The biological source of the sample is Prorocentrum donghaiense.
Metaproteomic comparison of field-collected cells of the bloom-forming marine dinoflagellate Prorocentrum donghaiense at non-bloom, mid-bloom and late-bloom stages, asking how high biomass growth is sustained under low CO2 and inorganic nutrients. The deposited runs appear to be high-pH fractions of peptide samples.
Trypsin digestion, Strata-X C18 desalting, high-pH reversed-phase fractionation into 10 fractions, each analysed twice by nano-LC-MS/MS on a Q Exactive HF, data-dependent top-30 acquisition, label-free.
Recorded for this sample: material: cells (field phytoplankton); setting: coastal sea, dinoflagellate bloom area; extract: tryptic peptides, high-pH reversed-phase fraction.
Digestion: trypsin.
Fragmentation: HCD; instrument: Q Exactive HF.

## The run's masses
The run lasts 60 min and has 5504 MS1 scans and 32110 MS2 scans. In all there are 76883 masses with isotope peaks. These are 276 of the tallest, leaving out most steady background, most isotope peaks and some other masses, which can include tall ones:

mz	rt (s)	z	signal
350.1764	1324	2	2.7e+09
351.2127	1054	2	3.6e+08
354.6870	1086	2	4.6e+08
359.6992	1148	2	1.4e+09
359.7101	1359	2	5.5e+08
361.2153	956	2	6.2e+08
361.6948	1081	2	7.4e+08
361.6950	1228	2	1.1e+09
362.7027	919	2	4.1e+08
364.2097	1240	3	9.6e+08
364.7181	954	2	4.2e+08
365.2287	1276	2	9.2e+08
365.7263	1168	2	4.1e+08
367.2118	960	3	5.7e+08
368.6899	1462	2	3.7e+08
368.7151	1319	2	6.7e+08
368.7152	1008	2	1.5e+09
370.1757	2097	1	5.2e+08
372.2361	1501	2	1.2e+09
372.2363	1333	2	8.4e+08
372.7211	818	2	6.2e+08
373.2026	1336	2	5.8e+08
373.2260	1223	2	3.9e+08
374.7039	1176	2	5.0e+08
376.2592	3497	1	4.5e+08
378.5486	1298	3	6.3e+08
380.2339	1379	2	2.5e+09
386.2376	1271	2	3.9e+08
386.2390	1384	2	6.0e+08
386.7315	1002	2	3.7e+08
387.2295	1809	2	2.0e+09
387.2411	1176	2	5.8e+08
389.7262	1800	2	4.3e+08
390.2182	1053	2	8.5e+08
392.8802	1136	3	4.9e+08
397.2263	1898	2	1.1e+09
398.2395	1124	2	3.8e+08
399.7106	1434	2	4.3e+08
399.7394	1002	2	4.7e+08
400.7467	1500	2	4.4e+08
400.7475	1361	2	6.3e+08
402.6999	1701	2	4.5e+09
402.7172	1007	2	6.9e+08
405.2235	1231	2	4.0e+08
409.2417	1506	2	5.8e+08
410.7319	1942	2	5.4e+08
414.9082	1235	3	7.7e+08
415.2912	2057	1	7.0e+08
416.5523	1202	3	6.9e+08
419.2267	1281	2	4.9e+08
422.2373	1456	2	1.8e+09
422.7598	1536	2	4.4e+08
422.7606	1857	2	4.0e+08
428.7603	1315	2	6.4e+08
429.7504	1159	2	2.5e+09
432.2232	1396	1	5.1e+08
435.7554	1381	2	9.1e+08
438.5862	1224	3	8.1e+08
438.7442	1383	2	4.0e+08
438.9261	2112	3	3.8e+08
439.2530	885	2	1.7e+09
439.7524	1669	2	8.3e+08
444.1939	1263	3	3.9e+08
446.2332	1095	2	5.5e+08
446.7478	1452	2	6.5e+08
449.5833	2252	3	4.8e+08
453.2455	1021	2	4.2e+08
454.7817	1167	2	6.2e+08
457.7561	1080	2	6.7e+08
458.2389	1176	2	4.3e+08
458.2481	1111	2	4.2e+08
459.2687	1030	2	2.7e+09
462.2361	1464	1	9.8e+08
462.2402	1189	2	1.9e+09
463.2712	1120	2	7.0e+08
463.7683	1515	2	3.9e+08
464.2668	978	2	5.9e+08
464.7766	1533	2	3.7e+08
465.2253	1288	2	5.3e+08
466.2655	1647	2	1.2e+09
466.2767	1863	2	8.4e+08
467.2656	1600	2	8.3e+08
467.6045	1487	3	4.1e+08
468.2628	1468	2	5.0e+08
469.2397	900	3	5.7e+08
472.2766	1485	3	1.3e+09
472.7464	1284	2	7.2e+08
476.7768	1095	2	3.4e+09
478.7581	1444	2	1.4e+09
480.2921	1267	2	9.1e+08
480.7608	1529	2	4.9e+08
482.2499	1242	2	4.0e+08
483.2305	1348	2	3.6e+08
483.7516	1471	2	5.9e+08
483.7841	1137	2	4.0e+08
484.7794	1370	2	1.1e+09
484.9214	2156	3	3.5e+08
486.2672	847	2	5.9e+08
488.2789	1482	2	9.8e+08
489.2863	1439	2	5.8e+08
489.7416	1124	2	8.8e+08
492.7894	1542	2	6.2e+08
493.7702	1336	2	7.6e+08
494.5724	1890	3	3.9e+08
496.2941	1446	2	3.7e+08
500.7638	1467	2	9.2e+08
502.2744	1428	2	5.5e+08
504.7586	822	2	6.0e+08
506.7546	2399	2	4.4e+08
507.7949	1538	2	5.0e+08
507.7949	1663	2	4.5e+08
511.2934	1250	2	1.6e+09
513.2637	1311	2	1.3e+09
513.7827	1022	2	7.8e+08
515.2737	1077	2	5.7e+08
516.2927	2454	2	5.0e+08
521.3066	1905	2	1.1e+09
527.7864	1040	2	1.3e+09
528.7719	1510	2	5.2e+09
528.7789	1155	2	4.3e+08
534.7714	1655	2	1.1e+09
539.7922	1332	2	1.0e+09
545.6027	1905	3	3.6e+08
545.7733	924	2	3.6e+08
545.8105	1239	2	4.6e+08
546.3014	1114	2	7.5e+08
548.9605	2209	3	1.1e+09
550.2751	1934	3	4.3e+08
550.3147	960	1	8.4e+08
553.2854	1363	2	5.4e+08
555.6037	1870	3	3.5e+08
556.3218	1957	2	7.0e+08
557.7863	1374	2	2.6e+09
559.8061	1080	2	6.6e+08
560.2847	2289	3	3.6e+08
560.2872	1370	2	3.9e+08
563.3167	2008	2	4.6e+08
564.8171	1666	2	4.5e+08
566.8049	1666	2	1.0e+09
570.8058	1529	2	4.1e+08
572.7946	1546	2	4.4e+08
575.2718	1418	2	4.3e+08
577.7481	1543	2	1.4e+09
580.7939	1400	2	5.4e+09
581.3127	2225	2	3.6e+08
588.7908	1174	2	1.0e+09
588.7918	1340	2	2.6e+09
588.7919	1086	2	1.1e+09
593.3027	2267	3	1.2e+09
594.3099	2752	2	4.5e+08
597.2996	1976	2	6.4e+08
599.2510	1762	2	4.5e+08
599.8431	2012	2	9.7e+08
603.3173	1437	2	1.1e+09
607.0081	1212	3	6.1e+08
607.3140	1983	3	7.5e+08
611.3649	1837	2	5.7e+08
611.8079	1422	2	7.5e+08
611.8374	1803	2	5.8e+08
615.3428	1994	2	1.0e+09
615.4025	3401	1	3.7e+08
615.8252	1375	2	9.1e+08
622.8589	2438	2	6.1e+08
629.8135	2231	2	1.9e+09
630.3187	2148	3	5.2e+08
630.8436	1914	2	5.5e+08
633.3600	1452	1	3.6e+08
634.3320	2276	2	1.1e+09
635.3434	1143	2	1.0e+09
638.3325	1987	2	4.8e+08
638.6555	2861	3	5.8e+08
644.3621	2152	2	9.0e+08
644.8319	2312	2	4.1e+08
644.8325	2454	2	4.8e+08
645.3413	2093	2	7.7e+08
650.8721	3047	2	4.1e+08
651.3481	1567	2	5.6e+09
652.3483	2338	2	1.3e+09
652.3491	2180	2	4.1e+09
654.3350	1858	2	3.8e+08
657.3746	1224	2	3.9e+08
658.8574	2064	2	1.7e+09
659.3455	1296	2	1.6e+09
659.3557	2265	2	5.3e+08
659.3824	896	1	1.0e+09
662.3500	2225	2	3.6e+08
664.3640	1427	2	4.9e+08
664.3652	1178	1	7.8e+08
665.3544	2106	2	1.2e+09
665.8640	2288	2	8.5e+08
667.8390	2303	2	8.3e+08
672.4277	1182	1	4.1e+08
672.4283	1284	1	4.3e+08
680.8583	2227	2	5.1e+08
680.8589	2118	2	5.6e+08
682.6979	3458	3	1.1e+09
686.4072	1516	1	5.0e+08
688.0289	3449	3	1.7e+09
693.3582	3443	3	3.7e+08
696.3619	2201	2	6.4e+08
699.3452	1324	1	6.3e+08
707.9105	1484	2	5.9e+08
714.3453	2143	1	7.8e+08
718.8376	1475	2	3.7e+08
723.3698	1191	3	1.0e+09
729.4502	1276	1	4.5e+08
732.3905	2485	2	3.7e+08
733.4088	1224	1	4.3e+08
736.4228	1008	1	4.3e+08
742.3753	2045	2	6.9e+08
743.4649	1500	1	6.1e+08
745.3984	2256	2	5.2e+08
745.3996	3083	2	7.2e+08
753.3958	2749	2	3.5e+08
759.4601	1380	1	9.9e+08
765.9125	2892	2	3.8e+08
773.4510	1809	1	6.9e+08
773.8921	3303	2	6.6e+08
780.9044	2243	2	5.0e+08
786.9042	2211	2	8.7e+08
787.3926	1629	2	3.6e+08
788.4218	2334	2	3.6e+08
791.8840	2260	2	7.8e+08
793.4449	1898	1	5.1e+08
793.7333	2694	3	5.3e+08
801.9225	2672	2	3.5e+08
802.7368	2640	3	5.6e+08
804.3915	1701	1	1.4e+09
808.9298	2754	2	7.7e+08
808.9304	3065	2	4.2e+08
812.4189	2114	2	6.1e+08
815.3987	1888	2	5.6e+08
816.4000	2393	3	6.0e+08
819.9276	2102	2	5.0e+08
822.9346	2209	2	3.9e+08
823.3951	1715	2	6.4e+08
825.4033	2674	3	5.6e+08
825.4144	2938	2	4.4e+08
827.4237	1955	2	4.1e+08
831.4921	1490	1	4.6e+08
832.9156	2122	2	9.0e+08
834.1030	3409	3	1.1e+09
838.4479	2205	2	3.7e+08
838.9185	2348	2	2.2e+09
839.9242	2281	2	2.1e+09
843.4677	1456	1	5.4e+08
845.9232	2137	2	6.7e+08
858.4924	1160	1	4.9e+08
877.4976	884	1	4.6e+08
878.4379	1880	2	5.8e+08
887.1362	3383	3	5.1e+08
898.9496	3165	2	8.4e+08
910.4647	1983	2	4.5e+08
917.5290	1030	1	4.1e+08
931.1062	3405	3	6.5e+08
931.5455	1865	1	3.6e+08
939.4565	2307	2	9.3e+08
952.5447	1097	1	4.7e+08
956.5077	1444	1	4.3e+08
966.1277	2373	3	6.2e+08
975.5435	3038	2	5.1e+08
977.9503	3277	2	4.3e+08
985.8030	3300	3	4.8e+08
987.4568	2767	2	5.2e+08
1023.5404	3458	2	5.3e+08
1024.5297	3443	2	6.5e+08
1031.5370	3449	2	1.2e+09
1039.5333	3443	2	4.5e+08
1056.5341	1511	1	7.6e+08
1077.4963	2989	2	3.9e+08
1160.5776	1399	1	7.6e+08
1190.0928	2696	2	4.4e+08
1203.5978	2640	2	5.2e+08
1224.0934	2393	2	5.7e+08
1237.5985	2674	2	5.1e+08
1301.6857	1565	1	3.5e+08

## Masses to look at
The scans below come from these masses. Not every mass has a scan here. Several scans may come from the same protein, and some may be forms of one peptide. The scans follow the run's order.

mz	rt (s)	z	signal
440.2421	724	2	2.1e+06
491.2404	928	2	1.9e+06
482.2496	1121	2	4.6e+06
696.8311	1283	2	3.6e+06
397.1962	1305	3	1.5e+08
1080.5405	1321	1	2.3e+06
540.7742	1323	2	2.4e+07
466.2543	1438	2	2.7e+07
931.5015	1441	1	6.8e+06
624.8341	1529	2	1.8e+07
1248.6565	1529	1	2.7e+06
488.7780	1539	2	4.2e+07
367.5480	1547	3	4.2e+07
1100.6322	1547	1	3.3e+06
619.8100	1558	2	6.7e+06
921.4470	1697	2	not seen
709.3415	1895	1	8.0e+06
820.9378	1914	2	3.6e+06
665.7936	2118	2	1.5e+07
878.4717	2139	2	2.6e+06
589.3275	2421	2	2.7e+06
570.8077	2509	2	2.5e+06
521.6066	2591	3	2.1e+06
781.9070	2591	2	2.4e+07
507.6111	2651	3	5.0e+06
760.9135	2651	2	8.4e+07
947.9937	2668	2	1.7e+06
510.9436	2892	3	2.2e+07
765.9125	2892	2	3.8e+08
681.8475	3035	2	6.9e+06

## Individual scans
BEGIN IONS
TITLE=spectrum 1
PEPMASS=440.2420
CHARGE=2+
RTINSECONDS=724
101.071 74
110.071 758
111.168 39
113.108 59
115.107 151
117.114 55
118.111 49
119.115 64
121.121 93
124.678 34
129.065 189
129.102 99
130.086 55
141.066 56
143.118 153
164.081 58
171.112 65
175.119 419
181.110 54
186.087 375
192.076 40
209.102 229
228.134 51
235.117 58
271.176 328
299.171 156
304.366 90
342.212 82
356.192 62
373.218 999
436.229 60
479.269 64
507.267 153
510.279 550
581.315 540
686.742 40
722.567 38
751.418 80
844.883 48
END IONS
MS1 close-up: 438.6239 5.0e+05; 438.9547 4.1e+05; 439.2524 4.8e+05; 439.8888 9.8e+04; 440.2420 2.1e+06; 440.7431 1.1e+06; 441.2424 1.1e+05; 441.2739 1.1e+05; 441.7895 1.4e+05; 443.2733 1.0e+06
Marked peaks:
* 175.12 = y1 +R
* 373.22 = y3 +PT
* 510.28 = y4 +H
* 581.32 = y5 +A
* 751.42 = y7 +GL
* 129.07 = b2 +AG
* 186.09 = b3 +G
* 299.17 = b4 +L
* 507.27 = b6 +AH
* 356.19 = y3-NH3
* 101.07 = a2
* 271.18 = a4
* 479.27 = a6
* 143.12 = int(GL-CO)
* 171.11 = int(GL)
* 181.11 = int(AH-CO)
* 209.10 = int(AH)
* 228.13 = int(GGL)
* 235.12 = int(HP)
* 110.07 = imm(H)
Ranking:
1. AGGLAHPTR, 98%

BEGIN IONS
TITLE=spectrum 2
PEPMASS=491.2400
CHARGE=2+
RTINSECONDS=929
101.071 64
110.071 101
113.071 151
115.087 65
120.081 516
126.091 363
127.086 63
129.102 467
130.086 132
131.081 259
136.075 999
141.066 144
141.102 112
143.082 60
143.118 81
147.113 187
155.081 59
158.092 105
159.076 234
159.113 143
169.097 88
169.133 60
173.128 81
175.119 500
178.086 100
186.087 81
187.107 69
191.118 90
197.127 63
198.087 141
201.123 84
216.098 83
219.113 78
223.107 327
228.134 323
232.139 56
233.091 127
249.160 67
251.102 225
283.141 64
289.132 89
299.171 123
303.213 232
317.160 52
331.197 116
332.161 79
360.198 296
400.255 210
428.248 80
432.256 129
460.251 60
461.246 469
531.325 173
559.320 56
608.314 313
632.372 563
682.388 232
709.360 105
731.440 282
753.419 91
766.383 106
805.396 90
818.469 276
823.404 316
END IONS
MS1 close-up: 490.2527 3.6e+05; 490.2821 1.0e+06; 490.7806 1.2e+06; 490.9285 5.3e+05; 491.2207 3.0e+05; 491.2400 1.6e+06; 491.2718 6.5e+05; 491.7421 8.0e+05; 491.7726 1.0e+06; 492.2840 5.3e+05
Marked peaks:
* 175.12 = y1 +R
* 232.14 = y2 +G
* 360.20 = y4 +GA
* 461.25 = y5 +T
* 608.31 = y6 +F
* 709.36 = y7 +T
* 766.38 = y8 +G
* 823.40 = y9 +G
* 159.08 = b2 +GT
* 216.10 = b3 +G
* 158.09 = y1-NH3
* 805.40 = y9-H2O
* 141.07 = b2-H2O
* 198.09 = b3-H2O
* 131.08 = a2
* 186.09 = int(GAG)
* 120.08 = imm(F)
Ranking:
1. GTGGTFTGAGR, 99%

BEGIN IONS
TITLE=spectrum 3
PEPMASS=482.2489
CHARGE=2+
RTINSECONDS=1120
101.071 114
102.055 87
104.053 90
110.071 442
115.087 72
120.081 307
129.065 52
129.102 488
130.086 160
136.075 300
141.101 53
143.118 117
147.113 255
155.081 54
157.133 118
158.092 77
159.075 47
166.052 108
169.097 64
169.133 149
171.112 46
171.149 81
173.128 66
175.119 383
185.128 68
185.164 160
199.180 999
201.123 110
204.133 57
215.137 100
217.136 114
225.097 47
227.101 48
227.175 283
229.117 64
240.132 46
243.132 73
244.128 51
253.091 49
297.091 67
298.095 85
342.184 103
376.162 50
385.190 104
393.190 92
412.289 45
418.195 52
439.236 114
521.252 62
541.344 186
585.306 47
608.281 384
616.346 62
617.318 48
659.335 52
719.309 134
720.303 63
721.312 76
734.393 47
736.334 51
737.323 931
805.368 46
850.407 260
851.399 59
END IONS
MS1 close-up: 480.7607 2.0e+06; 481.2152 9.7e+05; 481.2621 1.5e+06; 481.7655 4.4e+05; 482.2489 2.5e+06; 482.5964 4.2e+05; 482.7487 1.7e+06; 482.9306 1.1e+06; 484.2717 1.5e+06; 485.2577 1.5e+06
Marked peaks:
* 175.12 = y1 +R
* 393.19 = y3 +SM
* 521.25 = y4 +Q
* 608.28 = y5 +S
* 737.32 = y6 +E
* 850.41 = y7 +L
* 227.18 = b2 +LL
* 158.09 = y1-NH3
* 376.16 = y3-NH3
* 719.31 = y6-H2O
* 720.30 = y6-NH3
* 199.18 = a2
* 215.14 = int(LE-CO)
* 243.13 = int(LE)
* 101.07 = imm(Q)
* 102.06 = imm(E)
* 104.05 = imm(M)
Ranking:
1. LLESQSMR, 98%

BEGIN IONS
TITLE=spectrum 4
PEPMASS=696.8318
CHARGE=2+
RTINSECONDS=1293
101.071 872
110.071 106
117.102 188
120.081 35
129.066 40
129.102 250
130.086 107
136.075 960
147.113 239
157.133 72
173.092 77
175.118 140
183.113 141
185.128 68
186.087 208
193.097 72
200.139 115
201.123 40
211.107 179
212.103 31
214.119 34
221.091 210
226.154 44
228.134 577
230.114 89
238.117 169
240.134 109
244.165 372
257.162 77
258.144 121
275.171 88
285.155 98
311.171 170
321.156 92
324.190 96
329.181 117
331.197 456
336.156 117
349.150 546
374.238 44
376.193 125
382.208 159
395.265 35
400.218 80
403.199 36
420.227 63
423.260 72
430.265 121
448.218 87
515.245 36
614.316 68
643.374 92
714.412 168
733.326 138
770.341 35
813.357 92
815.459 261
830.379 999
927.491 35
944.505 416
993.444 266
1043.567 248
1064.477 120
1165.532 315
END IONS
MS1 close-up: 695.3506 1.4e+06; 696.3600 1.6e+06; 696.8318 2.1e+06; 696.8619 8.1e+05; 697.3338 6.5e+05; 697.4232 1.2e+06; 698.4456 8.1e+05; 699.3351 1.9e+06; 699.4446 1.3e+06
Marked peaks:
* 175.12 = y1 +R
* 376.19 = y4 +GSG
* 733.33 = y7 +PME
* 830.38 = y8 +P
* 993.44 = y9 +Y
* 1064.48 = y10 +A
* 1165.53 = y11 +T
* 228.13 = b2 +VQ
* 329.18 = b3 +T
* 400.22 = b4 +A
* 813.36 = y8-NH3
* 211.11 = b2-NH3
* 311.17 = b3-H2O
* 382.21 = b4-H2O
* 200.14 = a2
* 336.16 = int(TAY)
* 101.07 = imm(Q)
* 136.08 = imm(Y)
Ranking:
1. VQTAYPPMEGSGR, 99%

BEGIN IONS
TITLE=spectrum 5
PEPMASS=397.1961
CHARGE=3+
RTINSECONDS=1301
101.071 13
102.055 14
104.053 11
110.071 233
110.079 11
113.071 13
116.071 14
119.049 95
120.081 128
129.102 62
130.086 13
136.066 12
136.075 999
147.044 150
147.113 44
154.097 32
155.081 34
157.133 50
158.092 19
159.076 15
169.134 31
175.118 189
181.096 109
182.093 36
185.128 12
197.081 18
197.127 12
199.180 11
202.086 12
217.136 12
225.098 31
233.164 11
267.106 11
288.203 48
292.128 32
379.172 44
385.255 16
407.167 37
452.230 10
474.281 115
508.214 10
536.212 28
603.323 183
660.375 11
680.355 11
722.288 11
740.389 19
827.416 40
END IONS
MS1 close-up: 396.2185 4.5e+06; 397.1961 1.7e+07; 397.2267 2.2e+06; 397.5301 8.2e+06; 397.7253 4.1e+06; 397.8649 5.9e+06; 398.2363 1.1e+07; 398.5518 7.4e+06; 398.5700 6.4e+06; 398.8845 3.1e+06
Marked peaks:
* 175.12 = y1 +R
* 288.20 = y2 +L
* 474.28 = y3 +W
* 603.32 = y4 +E
* 827.42 = y6 +SH
* 292.13 = b2 +YQ
* 158.09 = y1-NH3
* 159.08 = int(AS)
* 225.10 = int(SH)
* 267.11 = int(HE)
* 101.07 = imm(Q)
* 102.06 = imm(E)
* 110.07 = imm(H)
* 136.08 = imm(Y)
Ranking:
1. YQASHEWLR, 99%

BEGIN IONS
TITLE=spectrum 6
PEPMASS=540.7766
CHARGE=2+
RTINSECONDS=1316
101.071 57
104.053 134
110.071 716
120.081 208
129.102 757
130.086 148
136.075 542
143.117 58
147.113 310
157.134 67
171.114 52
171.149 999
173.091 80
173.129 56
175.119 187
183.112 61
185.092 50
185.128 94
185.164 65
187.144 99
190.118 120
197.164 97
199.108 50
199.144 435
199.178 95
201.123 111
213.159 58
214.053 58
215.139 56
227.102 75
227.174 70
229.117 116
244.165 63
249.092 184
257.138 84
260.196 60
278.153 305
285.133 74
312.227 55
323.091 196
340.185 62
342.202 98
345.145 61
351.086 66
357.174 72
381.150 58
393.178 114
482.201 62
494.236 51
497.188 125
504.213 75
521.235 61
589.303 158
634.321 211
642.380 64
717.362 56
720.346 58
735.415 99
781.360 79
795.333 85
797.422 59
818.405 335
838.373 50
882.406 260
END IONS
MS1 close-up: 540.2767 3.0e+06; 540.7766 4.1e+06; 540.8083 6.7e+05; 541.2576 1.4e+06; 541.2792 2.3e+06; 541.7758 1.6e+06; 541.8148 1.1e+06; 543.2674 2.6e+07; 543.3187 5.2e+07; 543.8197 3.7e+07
Marked peaks:
* 147.11 = y1 +K
* 278.15 = y2 +M
* 393.18 = y3 +D
* 521.24 = y4 +Q
* 634.32 = y5 +L
* 781.36 = y6 +M(+15.99)
* 882.41 = y7 +T
* 199.14 = b2 +VV
* 129.10 = y1-H2O
* 130.09 = y1-NH3
* 504.21 = y4-NH3
* 717.36 = y6-CH4SO
* 818.41 = y7-CH4SO
* 171.15 = a2
* 357.17 = int(LQD)
* 101.07 = imm(Q)
* 104.05 = imm(M)
Ranking:
1. VVTM(+15.99)LQDMK, 99%

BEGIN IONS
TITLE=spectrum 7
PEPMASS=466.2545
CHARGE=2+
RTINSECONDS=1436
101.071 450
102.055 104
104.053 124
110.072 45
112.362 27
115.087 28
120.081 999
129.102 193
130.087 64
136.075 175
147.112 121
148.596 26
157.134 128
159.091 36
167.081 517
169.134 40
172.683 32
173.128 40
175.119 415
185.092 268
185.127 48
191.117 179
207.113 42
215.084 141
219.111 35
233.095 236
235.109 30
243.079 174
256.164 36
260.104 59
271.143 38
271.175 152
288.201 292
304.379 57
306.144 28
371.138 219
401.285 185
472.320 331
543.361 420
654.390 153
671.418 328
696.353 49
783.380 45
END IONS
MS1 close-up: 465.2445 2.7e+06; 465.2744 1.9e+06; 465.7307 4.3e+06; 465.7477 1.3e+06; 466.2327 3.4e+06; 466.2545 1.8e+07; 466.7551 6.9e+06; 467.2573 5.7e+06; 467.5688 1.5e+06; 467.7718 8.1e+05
Marked peaks:
* 175.12 = y1 +R
* 288.20 = y2 +L
* 401.29 = y3 +I
* 472.32 = y4 +A
* 543.36 = y5 +A
* 671.42 = y6 +Q
* 271.18 = y2-NH3
* 654.39 = y6-NH3
* 243.08 = b2-H2O
* 371.14 = b3-H2O
* 102.06 = a1
* 233.10 = a2
* 157.13 = int(AI-CO)
* 185.13 = int(AI)
* 256.16 = int(AAI)
* 260.10 = int(MQ)
* 101.07 = imm(Q)
* 104.05 = imm(M)
Ranking:
1. EMQAAILR, 98%

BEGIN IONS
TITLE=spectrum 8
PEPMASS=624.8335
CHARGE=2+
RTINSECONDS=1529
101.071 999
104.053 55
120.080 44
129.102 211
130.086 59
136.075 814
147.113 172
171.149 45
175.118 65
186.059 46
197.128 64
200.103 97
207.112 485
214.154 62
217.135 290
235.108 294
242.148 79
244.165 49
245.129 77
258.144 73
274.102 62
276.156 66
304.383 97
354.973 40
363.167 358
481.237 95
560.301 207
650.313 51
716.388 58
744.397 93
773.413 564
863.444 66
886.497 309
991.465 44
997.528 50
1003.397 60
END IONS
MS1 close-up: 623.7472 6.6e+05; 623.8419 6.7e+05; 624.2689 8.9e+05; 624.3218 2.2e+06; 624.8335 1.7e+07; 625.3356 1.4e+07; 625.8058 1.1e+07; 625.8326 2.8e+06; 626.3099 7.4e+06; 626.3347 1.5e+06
Marked peaks:
* 147.11 = y1 +K
* 276.16 = y2 +E
* 560.30 = y5 +GNI
* 716.39 = y7 +GV
* 773.41 = y8 +G
* 886.50 = y9 +L
* 235.11 = b2 +YA
* 363.17 = b3 +Q
* 129.10 = y1-H2O
* 130.09 = y1-NH3
* 258.14 = y2-H2O
* 997.53 = y10-NH3
* 207.11 = a2
* 200.10 = int(AQ)
* 214.15 = int(QL-CO)
* 242.15 = int(QL)
* 101.07 = imm(Q)
* 136.08 = imm(Y)
Ranking:
1. YAQLGGVGNIEK, 98%

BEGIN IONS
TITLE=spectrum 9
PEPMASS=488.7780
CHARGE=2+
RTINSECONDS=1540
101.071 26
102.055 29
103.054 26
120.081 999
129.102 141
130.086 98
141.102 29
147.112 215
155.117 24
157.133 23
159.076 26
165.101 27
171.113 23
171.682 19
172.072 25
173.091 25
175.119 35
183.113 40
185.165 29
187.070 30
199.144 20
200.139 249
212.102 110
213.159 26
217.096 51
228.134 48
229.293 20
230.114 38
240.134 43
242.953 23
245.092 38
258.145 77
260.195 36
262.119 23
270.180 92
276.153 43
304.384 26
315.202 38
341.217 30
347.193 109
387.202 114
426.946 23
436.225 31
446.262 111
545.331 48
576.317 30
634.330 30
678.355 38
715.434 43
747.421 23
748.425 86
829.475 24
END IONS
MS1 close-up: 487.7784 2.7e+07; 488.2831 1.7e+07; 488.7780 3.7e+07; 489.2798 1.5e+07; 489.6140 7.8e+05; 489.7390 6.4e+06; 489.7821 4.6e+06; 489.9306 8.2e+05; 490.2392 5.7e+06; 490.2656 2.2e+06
Marked peaks:
* 147.11 = y1 +K
* 276.15 = y2 +E
* 347.19 = y3 +A
* 446.26 = y4 +V
* 545.33 = y5 +V
* 715.43 = y7 +GL
* 829.48 = y8 +N
* 262.12 = b2 +FN
* 129.10 = y1-H2O
* 130.09 = y1-NH3
* 258.15 = y2-H2O
* 245.09 = b2-NH3
* 171.11 = int(GL)
* 172.07 = int(NG)
* 185.17 = int(LV-CO)
* 199.14 = int(VV)
* 213.16 = int(LV)
* 270.18 = int(GLV)
* 102.06 = imm(E)
* 120.08 = imm(F)
Ranking:
1. FNGLVVAEK, 99%

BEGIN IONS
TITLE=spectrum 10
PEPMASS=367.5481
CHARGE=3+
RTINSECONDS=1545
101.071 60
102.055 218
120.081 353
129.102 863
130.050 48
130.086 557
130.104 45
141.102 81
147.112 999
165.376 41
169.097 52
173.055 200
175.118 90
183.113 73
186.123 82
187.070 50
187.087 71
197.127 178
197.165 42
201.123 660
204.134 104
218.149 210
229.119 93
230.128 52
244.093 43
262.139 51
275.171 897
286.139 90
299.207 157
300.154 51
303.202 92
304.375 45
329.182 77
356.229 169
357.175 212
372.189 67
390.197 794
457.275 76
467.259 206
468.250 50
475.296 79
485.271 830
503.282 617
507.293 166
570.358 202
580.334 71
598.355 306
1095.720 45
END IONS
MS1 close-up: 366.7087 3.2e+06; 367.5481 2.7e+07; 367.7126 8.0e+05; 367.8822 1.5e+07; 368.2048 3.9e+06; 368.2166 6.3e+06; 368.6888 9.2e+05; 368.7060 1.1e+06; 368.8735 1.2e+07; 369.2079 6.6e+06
Marked peaks:
* 147.11 = y1 +K
* 218.15 = y2 +A
* 275.17 = y3 +G
* 390.20 = y4 +D
* 503.28 = y5 +L
* 186.12 = b2 +KG
* 299.21 = b3 +I
* 356.23 = b4 +G
* 485.27 = b5 +E
* 598.36 = b6 +I
* 129.10 = y1-H2O
* 130.09 = y1-NH3
* 201.12 = y2-NH3
* 372.19 = y4-H2O
* 187.09 = y4-NH3(2+)
* 169.10 = b2-NH3
* 141.10 = b3-H2O(2+)
* 467.26 = b5-H2O
* 457.28 = a5
* 570.36 = a6
* 173.06 = int(DG)
* 187.07 = int(GE)
* 229.12 = int(LD)
* 244.09 = int(DGA)
* 286.14 = int(LDG)
* 300.15 = int(IGE)
* 357.18 = int(GIGE)
* 102.06 = imm(E)
* 130.10 = y1-H2O+i
Ranking:
1. KGIGEILDGAK, 99%

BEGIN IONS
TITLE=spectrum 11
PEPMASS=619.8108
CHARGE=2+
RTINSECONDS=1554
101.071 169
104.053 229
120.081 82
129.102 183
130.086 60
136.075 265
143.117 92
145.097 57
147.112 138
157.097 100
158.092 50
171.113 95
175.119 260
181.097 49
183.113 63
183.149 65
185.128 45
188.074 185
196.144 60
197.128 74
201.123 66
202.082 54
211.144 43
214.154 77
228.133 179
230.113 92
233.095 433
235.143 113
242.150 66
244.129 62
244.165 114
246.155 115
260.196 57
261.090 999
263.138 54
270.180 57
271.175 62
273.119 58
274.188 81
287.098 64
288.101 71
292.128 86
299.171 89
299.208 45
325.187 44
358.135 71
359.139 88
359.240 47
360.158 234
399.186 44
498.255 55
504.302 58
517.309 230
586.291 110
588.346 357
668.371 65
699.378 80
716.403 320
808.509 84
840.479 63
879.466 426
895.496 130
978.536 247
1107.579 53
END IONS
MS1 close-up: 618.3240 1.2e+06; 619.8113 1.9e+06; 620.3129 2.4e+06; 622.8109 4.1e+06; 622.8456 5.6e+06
Marked peaks:
* 175.12 = y1 +R
* 359.24 = y3 +AL
* 517.31 = y5 +GT
* 588.35 = y6 +A
* 716.40 = y7 +Q
* 879.47 = y8 +Y
* 978.54 = y9 +V
* 1107.58 = y10 +E
* 261.09 = b2 +ME
* 360.16 = b3 +V
* 158.09 = y1-NH3
* 271.18 = y2-NH3
* 699.38 = y7-NH3
* 233.10 = a2
* 185.13 = int(AL)
* 230.11 = int(AGT)
* 235.14 = int(VY-CO)
* 263.14 = int(VY)
* 292.13 = int(YQ)
* 101.07 = imm(Q)
* 104.05 = imm(M)
* 136.08 = imm(Y)
Ranking:
1. MEVYQAGTALR, 99%

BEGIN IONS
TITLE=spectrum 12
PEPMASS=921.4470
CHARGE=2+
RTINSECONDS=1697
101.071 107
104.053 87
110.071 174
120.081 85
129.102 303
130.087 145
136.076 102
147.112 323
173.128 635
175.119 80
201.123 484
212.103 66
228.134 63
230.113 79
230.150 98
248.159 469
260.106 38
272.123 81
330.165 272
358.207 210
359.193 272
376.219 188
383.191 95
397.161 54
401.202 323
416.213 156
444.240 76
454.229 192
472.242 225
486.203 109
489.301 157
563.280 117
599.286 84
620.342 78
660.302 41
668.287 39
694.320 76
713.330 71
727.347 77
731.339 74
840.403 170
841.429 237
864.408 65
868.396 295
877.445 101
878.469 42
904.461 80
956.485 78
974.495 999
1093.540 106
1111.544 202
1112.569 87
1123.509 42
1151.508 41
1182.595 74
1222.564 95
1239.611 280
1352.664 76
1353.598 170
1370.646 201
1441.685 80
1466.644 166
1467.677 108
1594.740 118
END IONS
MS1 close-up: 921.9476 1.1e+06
Marked peaks: no ion series assigned
Ranking: none found

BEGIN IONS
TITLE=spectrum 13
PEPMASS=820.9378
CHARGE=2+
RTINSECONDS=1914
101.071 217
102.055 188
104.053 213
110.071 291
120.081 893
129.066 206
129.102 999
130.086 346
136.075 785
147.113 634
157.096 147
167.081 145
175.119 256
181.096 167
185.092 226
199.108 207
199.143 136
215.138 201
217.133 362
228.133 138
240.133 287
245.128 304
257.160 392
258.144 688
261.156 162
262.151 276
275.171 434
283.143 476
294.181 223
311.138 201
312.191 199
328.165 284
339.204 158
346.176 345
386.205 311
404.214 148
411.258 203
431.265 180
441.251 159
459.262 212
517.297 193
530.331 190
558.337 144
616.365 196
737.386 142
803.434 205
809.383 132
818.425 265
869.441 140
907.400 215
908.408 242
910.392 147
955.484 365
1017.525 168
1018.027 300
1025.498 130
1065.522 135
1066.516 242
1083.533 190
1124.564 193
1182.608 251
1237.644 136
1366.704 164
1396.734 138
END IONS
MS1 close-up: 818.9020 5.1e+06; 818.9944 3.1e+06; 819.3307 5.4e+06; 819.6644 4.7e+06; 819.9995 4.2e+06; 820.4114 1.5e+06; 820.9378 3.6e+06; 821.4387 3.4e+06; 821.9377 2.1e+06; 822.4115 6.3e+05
Marked peaks:
* 147.11 = y1 +K
* 261.16 = y2 +N
* 818.43 = y7
* 955.48 = y8 +H
* 1083.53 = y9 +Q
* 1182.61 = y10 +V
* 1396.73 = y12 +TL
* 245.13 = b2 +FP
* 346.18 = b3 +T
* 459.26 = b4 +L
* 129.10 = y1-H2O
* 130.09 = y1-NH3
* 1065.52 = y9-H2O
* 1066.52 = y9-NH3
* 328.17 = b3-H2O
* 441.25 = b4-H2O
* 217.13 = a2
* 431.27 = a4
* 294.18 = int(PTL-H2O)
* 312.19 = int(PTL)
* 411.26 = int(PTLV)
* 101.07 = imm(Q)
* 102.06 = imm(E)
* 110.07 = imm(H)
* 120.08 = imm(F)
Ranking:
1. FPTLVQHTDVLENK, 99%

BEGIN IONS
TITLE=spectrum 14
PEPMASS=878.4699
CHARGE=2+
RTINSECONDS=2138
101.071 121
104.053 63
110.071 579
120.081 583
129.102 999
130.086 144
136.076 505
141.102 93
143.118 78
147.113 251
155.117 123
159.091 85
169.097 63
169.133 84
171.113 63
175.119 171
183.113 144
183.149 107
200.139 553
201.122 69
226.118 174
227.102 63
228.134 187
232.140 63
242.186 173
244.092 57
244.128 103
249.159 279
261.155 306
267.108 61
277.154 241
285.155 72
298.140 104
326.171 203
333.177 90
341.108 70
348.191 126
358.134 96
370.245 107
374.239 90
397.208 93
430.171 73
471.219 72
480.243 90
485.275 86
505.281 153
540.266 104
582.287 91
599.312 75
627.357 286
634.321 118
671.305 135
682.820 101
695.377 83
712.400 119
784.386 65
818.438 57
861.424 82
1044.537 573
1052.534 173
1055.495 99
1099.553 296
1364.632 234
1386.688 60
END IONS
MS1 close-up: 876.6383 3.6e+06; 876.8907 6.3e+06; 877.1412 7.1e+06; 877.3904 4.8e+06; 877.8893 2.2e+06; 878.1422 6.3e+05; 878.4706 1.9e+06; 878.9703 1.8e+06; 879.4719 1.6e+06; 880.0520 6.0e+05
Marked peaks:
* 147.11 = y1 +K
* 261.16 = y2 +N
* 374.24 = y3 +I
* 505.28 = y4 +M
* 634.32 = y5 +E
* 818.44 = y7 +AI
* 1044.54 = y9 +PE
* 1386.69 = y12 +DNL
* 242.19 = b2 +LK
* 370.25 = b3 +Q
* 485.28 = b4 +D
* 599.31 = b5 +N
* 712.40 = b6 +L
* 129.10 = y1-H2O
* 130.09 = y1-NH3
* 244.13 = y2-NH3
* 582.29 = b5-NH3
* 695.38 = b6-NH3
* 298.14 = int(PEA)
* 358.13 = int(QDN)
* 471.22 = int(QDNL)
* 540.27 = int(PEAIE)
* 671.31 = int(PEAIEM)
* 101.07 = imm(Q)
* 104.05 = imm(M)
Ranking:
1. LKQDNLPEAIEMINK, 99%

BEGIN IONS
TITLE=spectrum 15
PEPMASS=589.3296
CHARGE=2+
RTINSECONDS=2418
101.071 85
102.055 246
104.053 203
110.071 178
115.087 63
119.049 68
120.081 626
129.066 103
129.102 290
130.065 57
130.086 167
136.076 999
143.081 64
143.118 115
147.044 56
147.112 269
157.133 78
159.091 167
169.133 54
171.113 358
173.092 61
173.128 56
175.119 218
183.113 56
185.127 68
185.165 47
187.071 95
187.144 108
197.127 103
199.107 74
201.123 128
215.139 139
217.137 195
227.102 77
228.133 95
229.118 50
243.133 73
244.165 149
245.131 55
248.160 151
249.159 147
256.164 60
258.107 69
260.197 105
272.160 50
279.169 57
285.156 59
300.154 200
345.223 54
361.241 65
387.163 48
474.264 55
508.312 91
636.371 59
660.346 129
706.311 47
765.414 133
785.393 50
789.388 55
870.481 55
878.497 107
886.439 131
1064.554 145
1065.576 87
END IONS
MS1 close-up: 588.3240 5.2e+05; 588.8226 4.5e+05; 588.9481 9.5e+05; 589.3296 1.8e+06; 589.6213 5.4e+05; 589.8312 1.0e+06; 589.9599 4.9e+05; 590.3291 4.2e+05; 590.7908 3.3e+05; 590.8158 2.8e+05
Marked peaks:
* 147.11 = y1 +K
* 248.16 = y2 +T
* 361.24 = y3 +L
* 508.31 = y4 +F
* 636.37 = y5 +Q
* 765.41 = y6 +E
* 878.50 = y7 +I
* 1064.55 = y9 +GE
* 171.11 = b2 +LG
* 300.15 = b3 +E
* 129.10 = y1-H2O
* 130.09 = y1-NH3
* 143.12 = a2
* 272.16 = a3
* 101.07 = imm(Q)
* 102.06 = imm(E)
* 120.08 = imm(F)
Ranking:
1. LGEIEQFLTK, 90%

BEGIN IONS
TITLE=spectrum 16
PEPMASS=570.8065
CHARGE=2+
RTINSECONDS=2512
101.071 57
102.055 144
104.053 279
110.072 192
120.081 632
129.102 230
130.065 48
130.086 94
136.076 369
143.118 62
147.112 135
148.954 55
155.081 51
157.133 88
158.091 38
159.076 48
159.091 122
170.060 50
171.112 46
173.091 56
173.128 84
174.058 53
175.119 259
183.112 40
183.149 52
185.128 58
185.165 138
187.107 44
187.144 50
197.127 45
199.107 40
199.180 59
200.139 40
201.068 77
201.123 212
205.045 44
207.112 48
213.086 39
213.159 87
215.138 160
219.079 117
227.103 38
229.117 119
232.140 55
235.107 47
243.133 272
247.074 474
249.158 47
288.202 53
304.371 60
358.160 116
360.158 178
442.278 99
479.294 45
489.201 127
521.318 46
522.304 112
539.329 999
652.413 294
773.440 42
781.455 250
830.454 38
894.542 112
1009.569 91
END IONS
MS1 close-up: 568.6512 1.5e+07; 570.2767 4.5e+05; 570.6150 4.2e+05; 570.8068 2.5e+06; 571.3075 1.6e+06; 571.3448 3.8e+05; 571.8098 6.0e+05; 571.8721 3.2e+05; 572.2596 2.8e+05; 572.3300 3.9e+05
Marked peaks:
* 175.12 = y1 +R
* 288.20 = y2 +L
* 442.28 = y4 +PG
* 539.33 = y5 +P
* 652.41 = y6 +L
* 781.46 = y7 +E
* 894.54 = y8 +I
* 1009.57 = y9 +D
* 247.07 = b2 +MD
* 360.16 = b3 +I
* 489.20 = b4 +E
* 158.09 = y1-NH3
* 522.30 = y5-NH3
* 219.08 = a2
* 143.12 = int(GL-CO)
* 155.08 = int(PG)
* 171.11 = int(GL)
* 201.12 = int(DI-CO)
* 215.14 = int(IE-CO)
* 229.12 = int(DI)
* 243.13 = int(IE)
* 358.16 = int(DIE)
* 102.06 = imm(E)
* 104.05 = imm(M)
Ranking:
1. MDIELPPGLR, 99%

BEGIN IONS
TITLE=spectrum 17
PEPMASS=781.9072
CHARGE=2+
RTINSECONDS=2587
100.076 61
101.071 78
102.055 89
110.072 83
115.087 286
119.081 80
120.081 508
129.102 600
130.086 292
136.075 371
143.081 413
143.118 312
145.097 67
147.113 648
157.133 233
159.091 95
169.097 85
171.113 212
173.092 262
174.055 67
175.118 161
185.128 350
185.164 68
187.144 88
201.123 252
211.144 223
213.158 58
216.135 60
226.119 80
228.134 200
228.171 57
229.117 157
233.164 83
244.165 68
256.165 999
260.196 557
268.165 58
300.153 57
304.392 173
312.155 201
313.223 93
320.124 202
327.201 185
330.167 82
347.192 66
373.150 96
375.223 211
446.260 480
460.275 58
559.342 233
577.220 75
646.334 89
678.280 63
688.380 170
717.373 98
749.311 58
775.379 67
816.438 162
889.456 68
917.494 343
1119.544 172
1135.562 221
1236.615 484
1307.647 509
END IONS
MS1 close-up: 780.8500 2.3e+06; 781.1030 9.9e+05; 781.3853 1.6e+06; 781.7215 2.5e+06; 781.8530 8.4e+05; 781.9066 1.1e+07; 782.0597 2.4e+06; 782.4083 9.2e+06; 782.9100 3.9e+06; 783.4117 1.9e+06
Marked peaks:
* 147.11 = y1 +K
* 260.20 = y2 +L
* 375.22 = y3 +D
* 446.26 = y4 +A
* 559.34 = y5 +I
* 688.38 = y6 +E
* 816.44 = y7 +Q
* 917.49 = y8 +T
* 1135.56 = y9 +W(+31.99)
* 1236.62 = y10 +T
* 1307.65 = y11 +A
* 143.08 = b2 +AA
* 256.17 = b3 +I
* 327.20 = b4 +A
* 129.10 = y1-H2O
* 130.09 = y1-NH3
* 115.09 = a2
* 228.17 = a3
* 145.10 = int(AT-CO)
* 157.13 = int(AI-CO)
* 173.09 = int(AT)
* 185.13 = int(AI)
* 201.12 = int(DL-CO)
* 229.12 = int(DL)
* 300.15 = int(IAD)
* 320.12 = int(TW(+31.99))
* 577.22 = int(W(+31.99)TQE)
* 101.07 = imm(Q)
* 102.06 = imm(E)
* 159.09 = imm(W)
Ranking:
1. AAIATW(+31.99)TQEIADLK, 90%

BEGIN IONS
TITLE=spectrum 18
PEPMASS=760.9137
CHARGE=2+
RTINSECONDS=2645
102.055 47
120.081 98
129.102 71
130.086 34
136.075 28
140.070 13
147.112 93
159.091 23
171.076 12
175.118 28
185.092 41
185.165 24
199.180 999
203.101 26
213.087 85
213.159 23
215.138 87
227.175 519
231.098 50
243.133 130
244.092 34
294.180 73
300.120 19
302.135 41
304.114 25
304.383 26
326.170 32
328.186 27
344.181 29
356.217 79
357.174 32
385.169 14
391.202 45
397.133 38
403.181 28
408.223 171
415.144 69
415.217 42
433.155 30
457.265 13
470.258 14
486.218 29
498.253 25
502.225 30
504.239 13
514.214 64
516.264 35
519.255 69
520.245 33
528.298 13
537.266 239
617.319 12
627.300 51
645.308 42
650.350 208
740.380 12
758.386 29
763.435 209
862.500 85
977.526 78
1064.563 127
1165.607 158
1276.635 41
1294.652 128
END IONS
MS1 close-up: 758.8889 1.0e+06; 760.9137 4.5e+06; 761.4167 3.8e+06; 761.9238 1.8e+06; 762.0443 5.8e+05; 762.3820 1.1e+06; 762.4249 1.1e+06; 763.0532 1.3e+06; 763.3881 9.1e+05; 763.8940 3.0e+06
Marked peaks:
* 147.11 = y1 +K
* 294.18 = y2 +F
* 408.22 = y3 +N
* 537.27 = y4 +E
* 650.35 = y5 +I
* 763.44 = y6 +L
* 862.50 = y7 +V
* 977.53 = y8 +D
* 1064.56 = y9 +S
* 1165.61 = y10 +T
* 1294.65 = y11 +E
* 227.18 = b2 +LL
* 356.22 = b3 +E
* 457.27 = b4 +T
* 758.39 = b7 +SDV
* 129.10 = y1-H2O
* 130.09 = y1-NH3
* 519.26 = y4-H2O
* 1276.64 = y11-H2O
* 740.38 = b7-H2O
* 199.18 = a2
* 185.17 = int(VL-CO)
* 203.10 = int(ET-CO)
* 213.09 = int(ET-H2O)
* 213.16 = int(VL)
* 215.14 = int(LE-CO)
* 231.10 = int(ET)
* 243.13 = int(LE)
* 244.09 = int(EN)
* 302.14 = int(SDV)
* 304.11 = int(TSD)
* 326.17 = int(LET-H2O)
* 328.19 = int(DVL)
* 344.18 = int(LET)
* 357.17 = int(IEN)
* 403.18 = int(TSDV)
* 415.22 = int(SDVL)
* 433.16 = int(ETSD)
* 470.26 = int(LIEN)
* 102.06 = imm(E)
* 120.08 = imm(F)
Ranking:
1. LLETSDVLIENFK, 99%

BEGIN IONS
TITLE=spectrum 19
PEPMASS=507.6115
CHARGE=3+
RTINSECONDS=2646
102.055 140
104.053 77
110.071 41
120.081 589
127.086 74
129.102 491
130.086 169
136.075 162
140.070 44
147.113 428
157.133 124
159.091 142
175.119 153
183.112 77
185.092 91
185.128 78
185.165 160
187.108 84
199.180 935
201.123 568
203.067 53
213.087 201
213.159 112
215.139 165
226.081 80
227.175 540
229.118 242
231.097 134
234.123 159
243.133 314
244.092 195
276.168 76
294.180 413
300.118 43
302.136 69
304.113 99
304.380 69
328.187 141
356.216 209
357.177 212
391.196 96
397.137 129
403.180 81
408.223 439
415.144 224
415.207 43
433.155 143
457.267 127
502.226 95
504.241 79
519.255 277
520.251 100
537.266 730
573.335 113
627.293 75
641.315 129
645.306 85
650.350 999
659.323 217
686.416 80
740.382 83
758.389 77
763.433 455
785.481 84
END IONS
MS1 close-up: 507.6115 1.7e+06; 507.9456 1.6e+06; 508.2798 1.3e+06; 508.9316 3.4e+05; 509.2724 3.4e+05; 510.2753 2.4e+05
Same neutral mass as scan 18, at another charge and at about the same time. Shared peaks include scan 18's b4, b7, y1, y2, y3, y4, y5 and y6.
Marked peaks:
* 147.11 = y1 +K
* 294.18 = y2 +F
* 408.22 = y3 +N
* 537.27 = y4 +E
* 650.35 = y5 +I
* 763.43 = y6 +L
* 227.18 = b2 +LL
* 356.22 = b3 +E
* 457.27 = b4 +T
* 659.32 = b6 +SD
* 758.39 = b7 +V
* 129.10 = y1-H2O
* 130.09 = y1-NH3
* 276.17 = y2-H2O
* 391.20 = y3-NH3
* 519.26 = y4-H2O
* 641.32 = b6-H2O
* 740.38 = b7-H2O
* 199.18 = a2
* 185.17 = int(VL-CO)
* 203.07 = int(SD)
* 213.09 = int(ET-H2O)
* 213.16 = int(VL)
* 215.14 = int(LE-CO)
* 226.08 = int(EN-H2O)
* 231.10 = int(ET)
* 243.13 = int(LE)
* 244.09 = int(EN)
* 302.14 = int(SDV)
* 304.11 = int(TSD)
* 328.19 = int(DVL)
* 357.18 = int(IEN)
* 403.18 = int(TSDV)
* 433.16 = int(ETSD)
* 504.24 = int(IENF)
* 102.06 = imm(E)
* 120.08 = imm(F)
Ranking:
1. LLETSDVLIENFK, 99%

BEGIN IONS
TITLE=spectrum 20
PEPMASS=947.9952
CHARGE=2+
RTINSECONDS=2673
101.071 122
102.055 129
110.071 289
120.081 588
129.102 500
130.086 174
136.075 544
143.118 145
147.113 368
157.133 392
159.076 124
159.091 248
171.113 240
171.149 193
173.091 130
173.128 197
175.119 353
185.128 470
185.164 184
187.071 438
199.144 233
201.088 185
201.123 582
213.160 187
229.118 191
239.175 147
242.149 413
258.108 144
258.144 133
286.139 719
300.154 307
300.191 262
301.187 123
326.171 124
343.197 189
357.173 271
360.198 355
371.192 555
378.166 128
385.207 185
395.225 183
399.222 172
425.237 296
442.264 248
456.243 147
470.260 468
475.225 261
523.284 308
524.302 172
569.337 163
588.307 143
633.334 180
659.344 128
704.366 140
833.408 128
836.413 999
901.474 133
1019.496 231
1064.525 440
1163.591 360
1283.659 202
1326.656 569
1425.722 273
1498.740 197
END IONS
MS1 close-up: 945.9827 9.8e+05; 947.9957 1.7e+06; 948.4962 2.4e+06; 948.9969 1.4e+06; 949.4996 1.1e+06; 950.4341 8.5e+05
Marked peaks:
* 147.11 = y1 +K
* 395.23 = y3 +TF
* 523.28 = y5 +GA
* 836.41 = y8 +PSE
* 1064.53 = y10 +DL
* 1163.59 = y11 +V
* 1326.66 = y12 +Y
* 1425.72 = y13 +V
* 185.13 = b2 +AL
* 242.15 = b3 +G
* 371.19 = b4 +E
* 470.26 = b5 +V
* 129.10 = y1-H2O
* 130.09 = y1-NH3
* 704.37 = y13-H2O(2+)
* 157.13 = a2
* 343.20 = a4
* 442.26 = a5
* 143.12 = int(LG-CO)
* 159.08 = int(GE-CO)
* 171.11 = int(LG)
* 171.15 = int(VV-CO)
* 173.09 = int(AT)
* 187.07 = int(GE)
* 199.14 = int(VV)
* 201.12 = int(EV-CO)
* 229.12 = int(EV)
* 258.11 = int(EGA)
* 286.14 = int(GEV)
* 300.15 = int(LGE)
* 326.17 = int(DLP)
* 378.17 = int(YVD)
* 385.21 = int(GEVV)
* 399.22 = int(LGEV)
* 425.24 = int(VDLP)
* 102.06 = imm(E)
* 120.08 = imm(F)
* 136.08 = imm(Y)
Ranking:
1. ALGEVVYVDLPSEGATFK, 99%

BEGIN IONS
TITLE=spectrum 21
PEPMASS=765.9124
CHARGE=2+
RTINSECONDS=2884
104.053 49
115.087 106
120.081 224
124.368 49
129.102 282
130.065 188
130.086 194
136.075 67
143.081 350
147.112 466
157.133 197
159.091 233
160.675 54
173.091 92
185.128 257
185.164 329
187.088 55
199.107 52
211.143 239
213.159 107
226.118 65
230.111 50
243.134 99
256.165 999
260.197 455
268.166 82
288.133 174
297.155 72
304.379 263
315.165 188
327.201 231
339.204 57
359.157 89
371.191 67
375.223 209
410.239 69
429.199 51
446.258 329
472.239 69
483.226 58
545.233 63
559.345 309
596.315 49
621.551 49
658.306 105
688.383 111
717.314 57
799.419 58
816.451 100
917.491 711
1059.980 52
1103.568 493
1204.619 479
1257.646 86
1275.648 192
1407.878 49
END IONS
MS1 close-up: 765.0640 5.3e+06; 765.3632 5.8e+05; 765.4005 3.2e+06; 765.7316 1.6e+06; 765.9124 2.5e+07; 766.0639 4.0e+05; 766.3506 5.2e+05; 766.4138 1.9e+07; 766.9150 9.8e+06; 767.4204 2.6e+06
Against scan 17, the neutral mass is about 31.99 Da lighter. The peaks in common include scan 17's y1, y2, y3, y4, y5, y6, y7 and y8. Moved by the same mass: that scan's y9 to 1103.57, y10 to 1204.62, y11 to 1275.65.
Marked peaks:
* 147.11 = y1 +K
* 260.20 = y2 +L
* 375.22 = y3 +D
* 446.26 = y4 +A
* 559.35 = y5 +I
* 688.38 = y6 +E
* 816.45 = y7 +Q
* 917.49 = y8 +T
* 1103.57 = y9 +W
* 1204.62 = y10 +T
* 1275.65 = y11 +A
* 143.08 = b2 +AA
* 256.17 = b3 +I
* 327.20 = b4 +A
* 129.10 = y1-H2O
* 130.09 = y1-NH3
* 799.42 = y7-NH3
* 1257.65 = y11-H2O
* 410.24 = b5-H2O
* 596.32 = b6-H2O
* 115.09 = a2
* 157.13 = int(AI-CO)
* 173.09 = int(AT)
* 185.13 = int(AI)
* 230.11 = int(TQ)
* 243.13 = int(EI)
* 288.13 = int(TW)
* 359.16 = int(TQE)
* 371.19 = int(QEI)
* 429.20 = int(EIAD)
* 472.24 = int(TQEI)
* 545.23 = int(WTQE)
* 159.09 = imm(W)
Ranking:
1. AAIATWTQEIADLK, 99%

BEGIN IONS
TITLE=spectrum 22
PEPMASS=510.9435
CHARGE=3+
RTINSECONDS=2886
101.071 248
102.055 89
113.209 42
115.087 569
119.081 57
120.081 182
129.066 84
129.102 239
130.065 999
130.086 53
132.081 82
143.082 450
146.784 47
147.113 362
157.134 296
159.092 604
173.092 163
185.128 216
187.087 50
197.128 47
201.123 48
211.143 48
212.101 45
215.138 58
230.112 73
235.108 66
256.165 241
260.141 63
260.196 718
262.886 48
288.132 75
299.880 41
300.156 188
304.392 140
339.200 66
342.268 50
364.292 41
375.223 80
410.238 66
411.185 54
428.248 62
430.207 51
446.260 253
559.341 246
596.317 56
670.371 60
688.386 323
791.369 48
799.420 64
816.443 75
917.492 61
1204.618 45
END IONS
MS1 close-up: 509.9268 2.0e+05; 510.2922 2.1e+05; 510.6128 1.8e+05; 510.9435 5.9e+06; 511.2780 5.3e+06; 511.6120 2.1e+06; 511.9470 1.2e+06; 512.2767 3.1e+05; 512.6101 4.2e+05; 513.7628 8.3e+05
Same neutral mass as scan 21, at another charge and at about the same time. The peaks in common include scan 21's y2, y3, y4, y5, y6, y7, y8 and y10.
Marked peaks:
* 147.11 = y1 +K
* 260.20 = y2 +L
* 375.22 = y3 +D
* 446.26 = y4 +A
* 559.34 = y5 +I
* 688.39 = y6 +E
* 816.44 = y7 +Q
* 917.49 = y8 +T
* 1204.62 = y10 +TW
* 143.08 = b2 +AA
* 256.17 = b3 +I
* 428.25 = b5 +AT
* 129.10 = y1-H2O
* 130.09 = y1-NH3
* 670.37 = y6-H2O
* 799.42 = y7-NH3
* 410.24 = b5-H2O
* 596.32 = b6-H2O
* 115.09 = a2
* 157.13 = int(AI-CO)
* 173.09 = int(AT)
* 185.13 = int(AI)
* 212.10 = int(TQ-H2O)
* 230.11 = int(TQ)
* 260.14 = int(TW-CO)
* 288.13 = int(TW)
* 300.16 = int(IAD)
* 101.07 = imm(Q)
* 102.06 = imm(E)
* 159.09 = imm(W)
Ranking:
1. AAIATWTQEIADLK, 99%

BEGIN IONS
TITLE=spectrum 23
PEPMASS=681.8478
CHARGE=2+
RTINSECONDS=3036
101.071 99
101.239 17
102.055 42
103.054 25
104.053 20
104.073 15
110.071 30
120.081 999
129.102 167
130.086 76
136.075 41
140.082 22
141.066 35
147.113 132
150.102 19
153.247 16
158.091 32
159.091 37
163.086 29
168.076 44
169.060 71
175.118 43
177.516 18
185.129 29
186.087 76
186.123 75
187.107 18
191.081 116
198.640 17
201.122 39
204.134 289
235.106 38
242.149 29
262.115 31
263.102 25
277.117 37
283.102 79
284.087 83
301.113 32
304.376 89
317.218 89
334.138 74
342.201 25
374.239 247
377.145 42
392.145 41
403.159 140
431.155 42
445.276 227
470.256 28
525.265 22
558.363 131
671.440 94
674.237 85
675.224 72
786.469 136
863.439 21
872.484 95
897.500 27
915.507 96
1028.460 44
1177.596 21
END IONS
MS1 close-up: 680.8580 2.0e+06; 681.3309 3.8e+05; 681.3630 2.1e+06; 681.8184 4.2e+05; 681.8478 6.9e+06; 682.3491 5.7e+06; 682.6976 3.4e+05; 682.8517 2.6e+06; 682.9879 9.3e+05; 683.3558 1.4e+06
Marked peaks: no ion series assigned
Ranking: unidentified

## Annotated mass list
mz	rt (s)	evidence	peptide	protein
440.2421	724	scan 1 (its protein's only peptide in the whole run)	AGGLAHPTR	CSD domain-containing protein (A0ABN9UWB6) (rests on one peptide)
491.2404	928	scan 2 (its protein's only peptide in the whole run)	GTGGTFTGAGR	Tryptophan synthase beta chain-like PALP domain-containing protein (A0ABN9W677) (rests on one peptide)
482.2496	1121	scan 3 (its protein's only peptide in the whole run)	LLESQSMR	Golgin-84 (A0ABN9UCP1) (rests on one peptide)
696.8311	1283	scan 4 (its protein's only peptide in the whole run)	VQTAYPPMEGSGR	DNA/RNA-binding protein Alba-like domain-containing protein (A0ABN9SJA2) (rests on one peptide)
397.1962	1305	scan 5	YQASHEWLR	Lipoyl-binding domain-containing protein (A0ABN9QDN6)
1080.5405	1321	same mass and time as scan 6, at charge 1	VVTM(+15.99)LQDMK	Uncharacterized protein (A0ABN9XSH0)
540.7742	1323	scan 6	VVTM(+15.99)LQDMK	Uncharacterized protein (A0ABN9XSH0)
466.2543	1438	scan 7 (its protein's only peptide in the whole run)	EMQAAILR	Uncharacterized protein (A0ABN9ST08) (rests on one peptide)
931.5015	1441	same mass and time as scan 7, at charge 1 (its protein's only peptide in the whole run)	EMQAAILR	Uncharacterized protein (A0ABN9ST08) (rests on one peptide)
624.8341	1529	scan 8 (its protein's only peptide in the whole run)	YAQLGGVGNIEK	Charged multivesicular body protein 5 (A0ABN9YD16) (rests on one peptide)
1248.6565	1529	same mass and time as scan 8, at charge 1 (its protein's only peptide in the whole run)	YAQLGGVGNIEK	Charged multivesicular body protein 5 (A0ABN9YD16) (rests on one peptide)
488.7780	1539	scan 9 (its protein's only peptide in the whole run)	FNGLVVAEK	GST C-terminal domain-containing protein (A0ABN9USA5) (rests on one peptide)
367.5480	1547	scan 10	KGIGEILDGAK	Ribosomal protein (A0ABN9W6N7)
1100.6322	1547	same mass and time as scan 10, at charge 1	KGIGEILDGAK	Ribosomal protein (A0ABN9W6N7)
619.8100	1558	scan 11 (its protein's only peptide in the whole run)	MEVYQAGTALR	Uncharacterized protein (A0ABN9PA80) (rests on one peptide)
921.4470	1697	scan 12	not assigned	-
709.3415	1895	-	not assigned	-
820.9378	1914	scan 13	FPTLVQHTDVLENK	Ribosomal protein (A0ABN9W6N7)
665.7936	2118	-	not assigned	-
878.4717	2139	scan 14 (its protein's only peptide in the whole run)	LKQDNLPEAIEMINK	Cell division cycle 5-like protein (A0ABN9TXH6) (rests on one peptide)
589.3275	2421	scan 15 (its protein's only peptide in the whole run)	LGEIEQFLTK	Cyclic nucleotide-binding domain-containing protein (A0ABN9XT67) (rests on one peptide)
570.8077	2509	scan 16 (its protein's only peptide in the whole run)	MDIELPPGLR	DUF1995 domain-containing protein (A0ABN9YHY0) (rests on one peptide)
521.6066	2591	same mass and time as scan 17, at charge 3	AAIATW(+31.99)TQEIADLK	Uncharacterized protein (A0ABN9XSH0)
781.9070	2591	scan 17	AAIATW(+31.99)TQEIADLK	Uncharacterized protein (A0ABN9XSH0)
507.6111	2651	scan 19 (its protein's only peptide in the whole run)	LLETSDVLIENFK	CoA transferase (A0ABN9WVT7) (rests on one peptide)
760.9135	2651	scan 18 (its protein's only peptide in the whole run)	LLETSDVLIENFK	CoA transferase (A0ABN9WVT7) (rests on one peptide)
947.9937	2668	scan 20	ALGEVVYVDLPSEGATFK	Lipoyl-binding domain-containing protein (A0ABN9QDN6)
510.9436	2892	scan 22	AAIATWTQEIADLK	Uncharacterized protein (A0ABN9XSH0)
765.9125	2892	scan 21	AAIATWTQEIADLK	Uncharacterized protein (A0ABN9XSH0)
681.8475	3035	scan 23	not assigned	-

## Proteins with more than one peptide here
- Scans 5 and 20: 2 peptides of Lipoyl-binding domain-containing protein (PCOR1329_LOCUS10835, A0ABN9QDN6, Prorocentrum cordatum). These scans cover residues 1027-1035 and 1053-1070 of its 1147 residues.
- Scans 6, 17, 21 and 22: 2 peptides of Uncharacterized protein (PCOR1329_LOCUS78431, A0ABN9XSH0, Prorocentrum cordatum). These scans cover residues 36-44 and 250-263 of its 358 residues.
- Scans 10 and 13: 2 peptides of Ribosomal protein (PCOR1329_LOCUS46328, A0ABN9W6N7, Prorocentrum cordatum). These scans cover residues 11-21 and 133-146 of its 217 residues.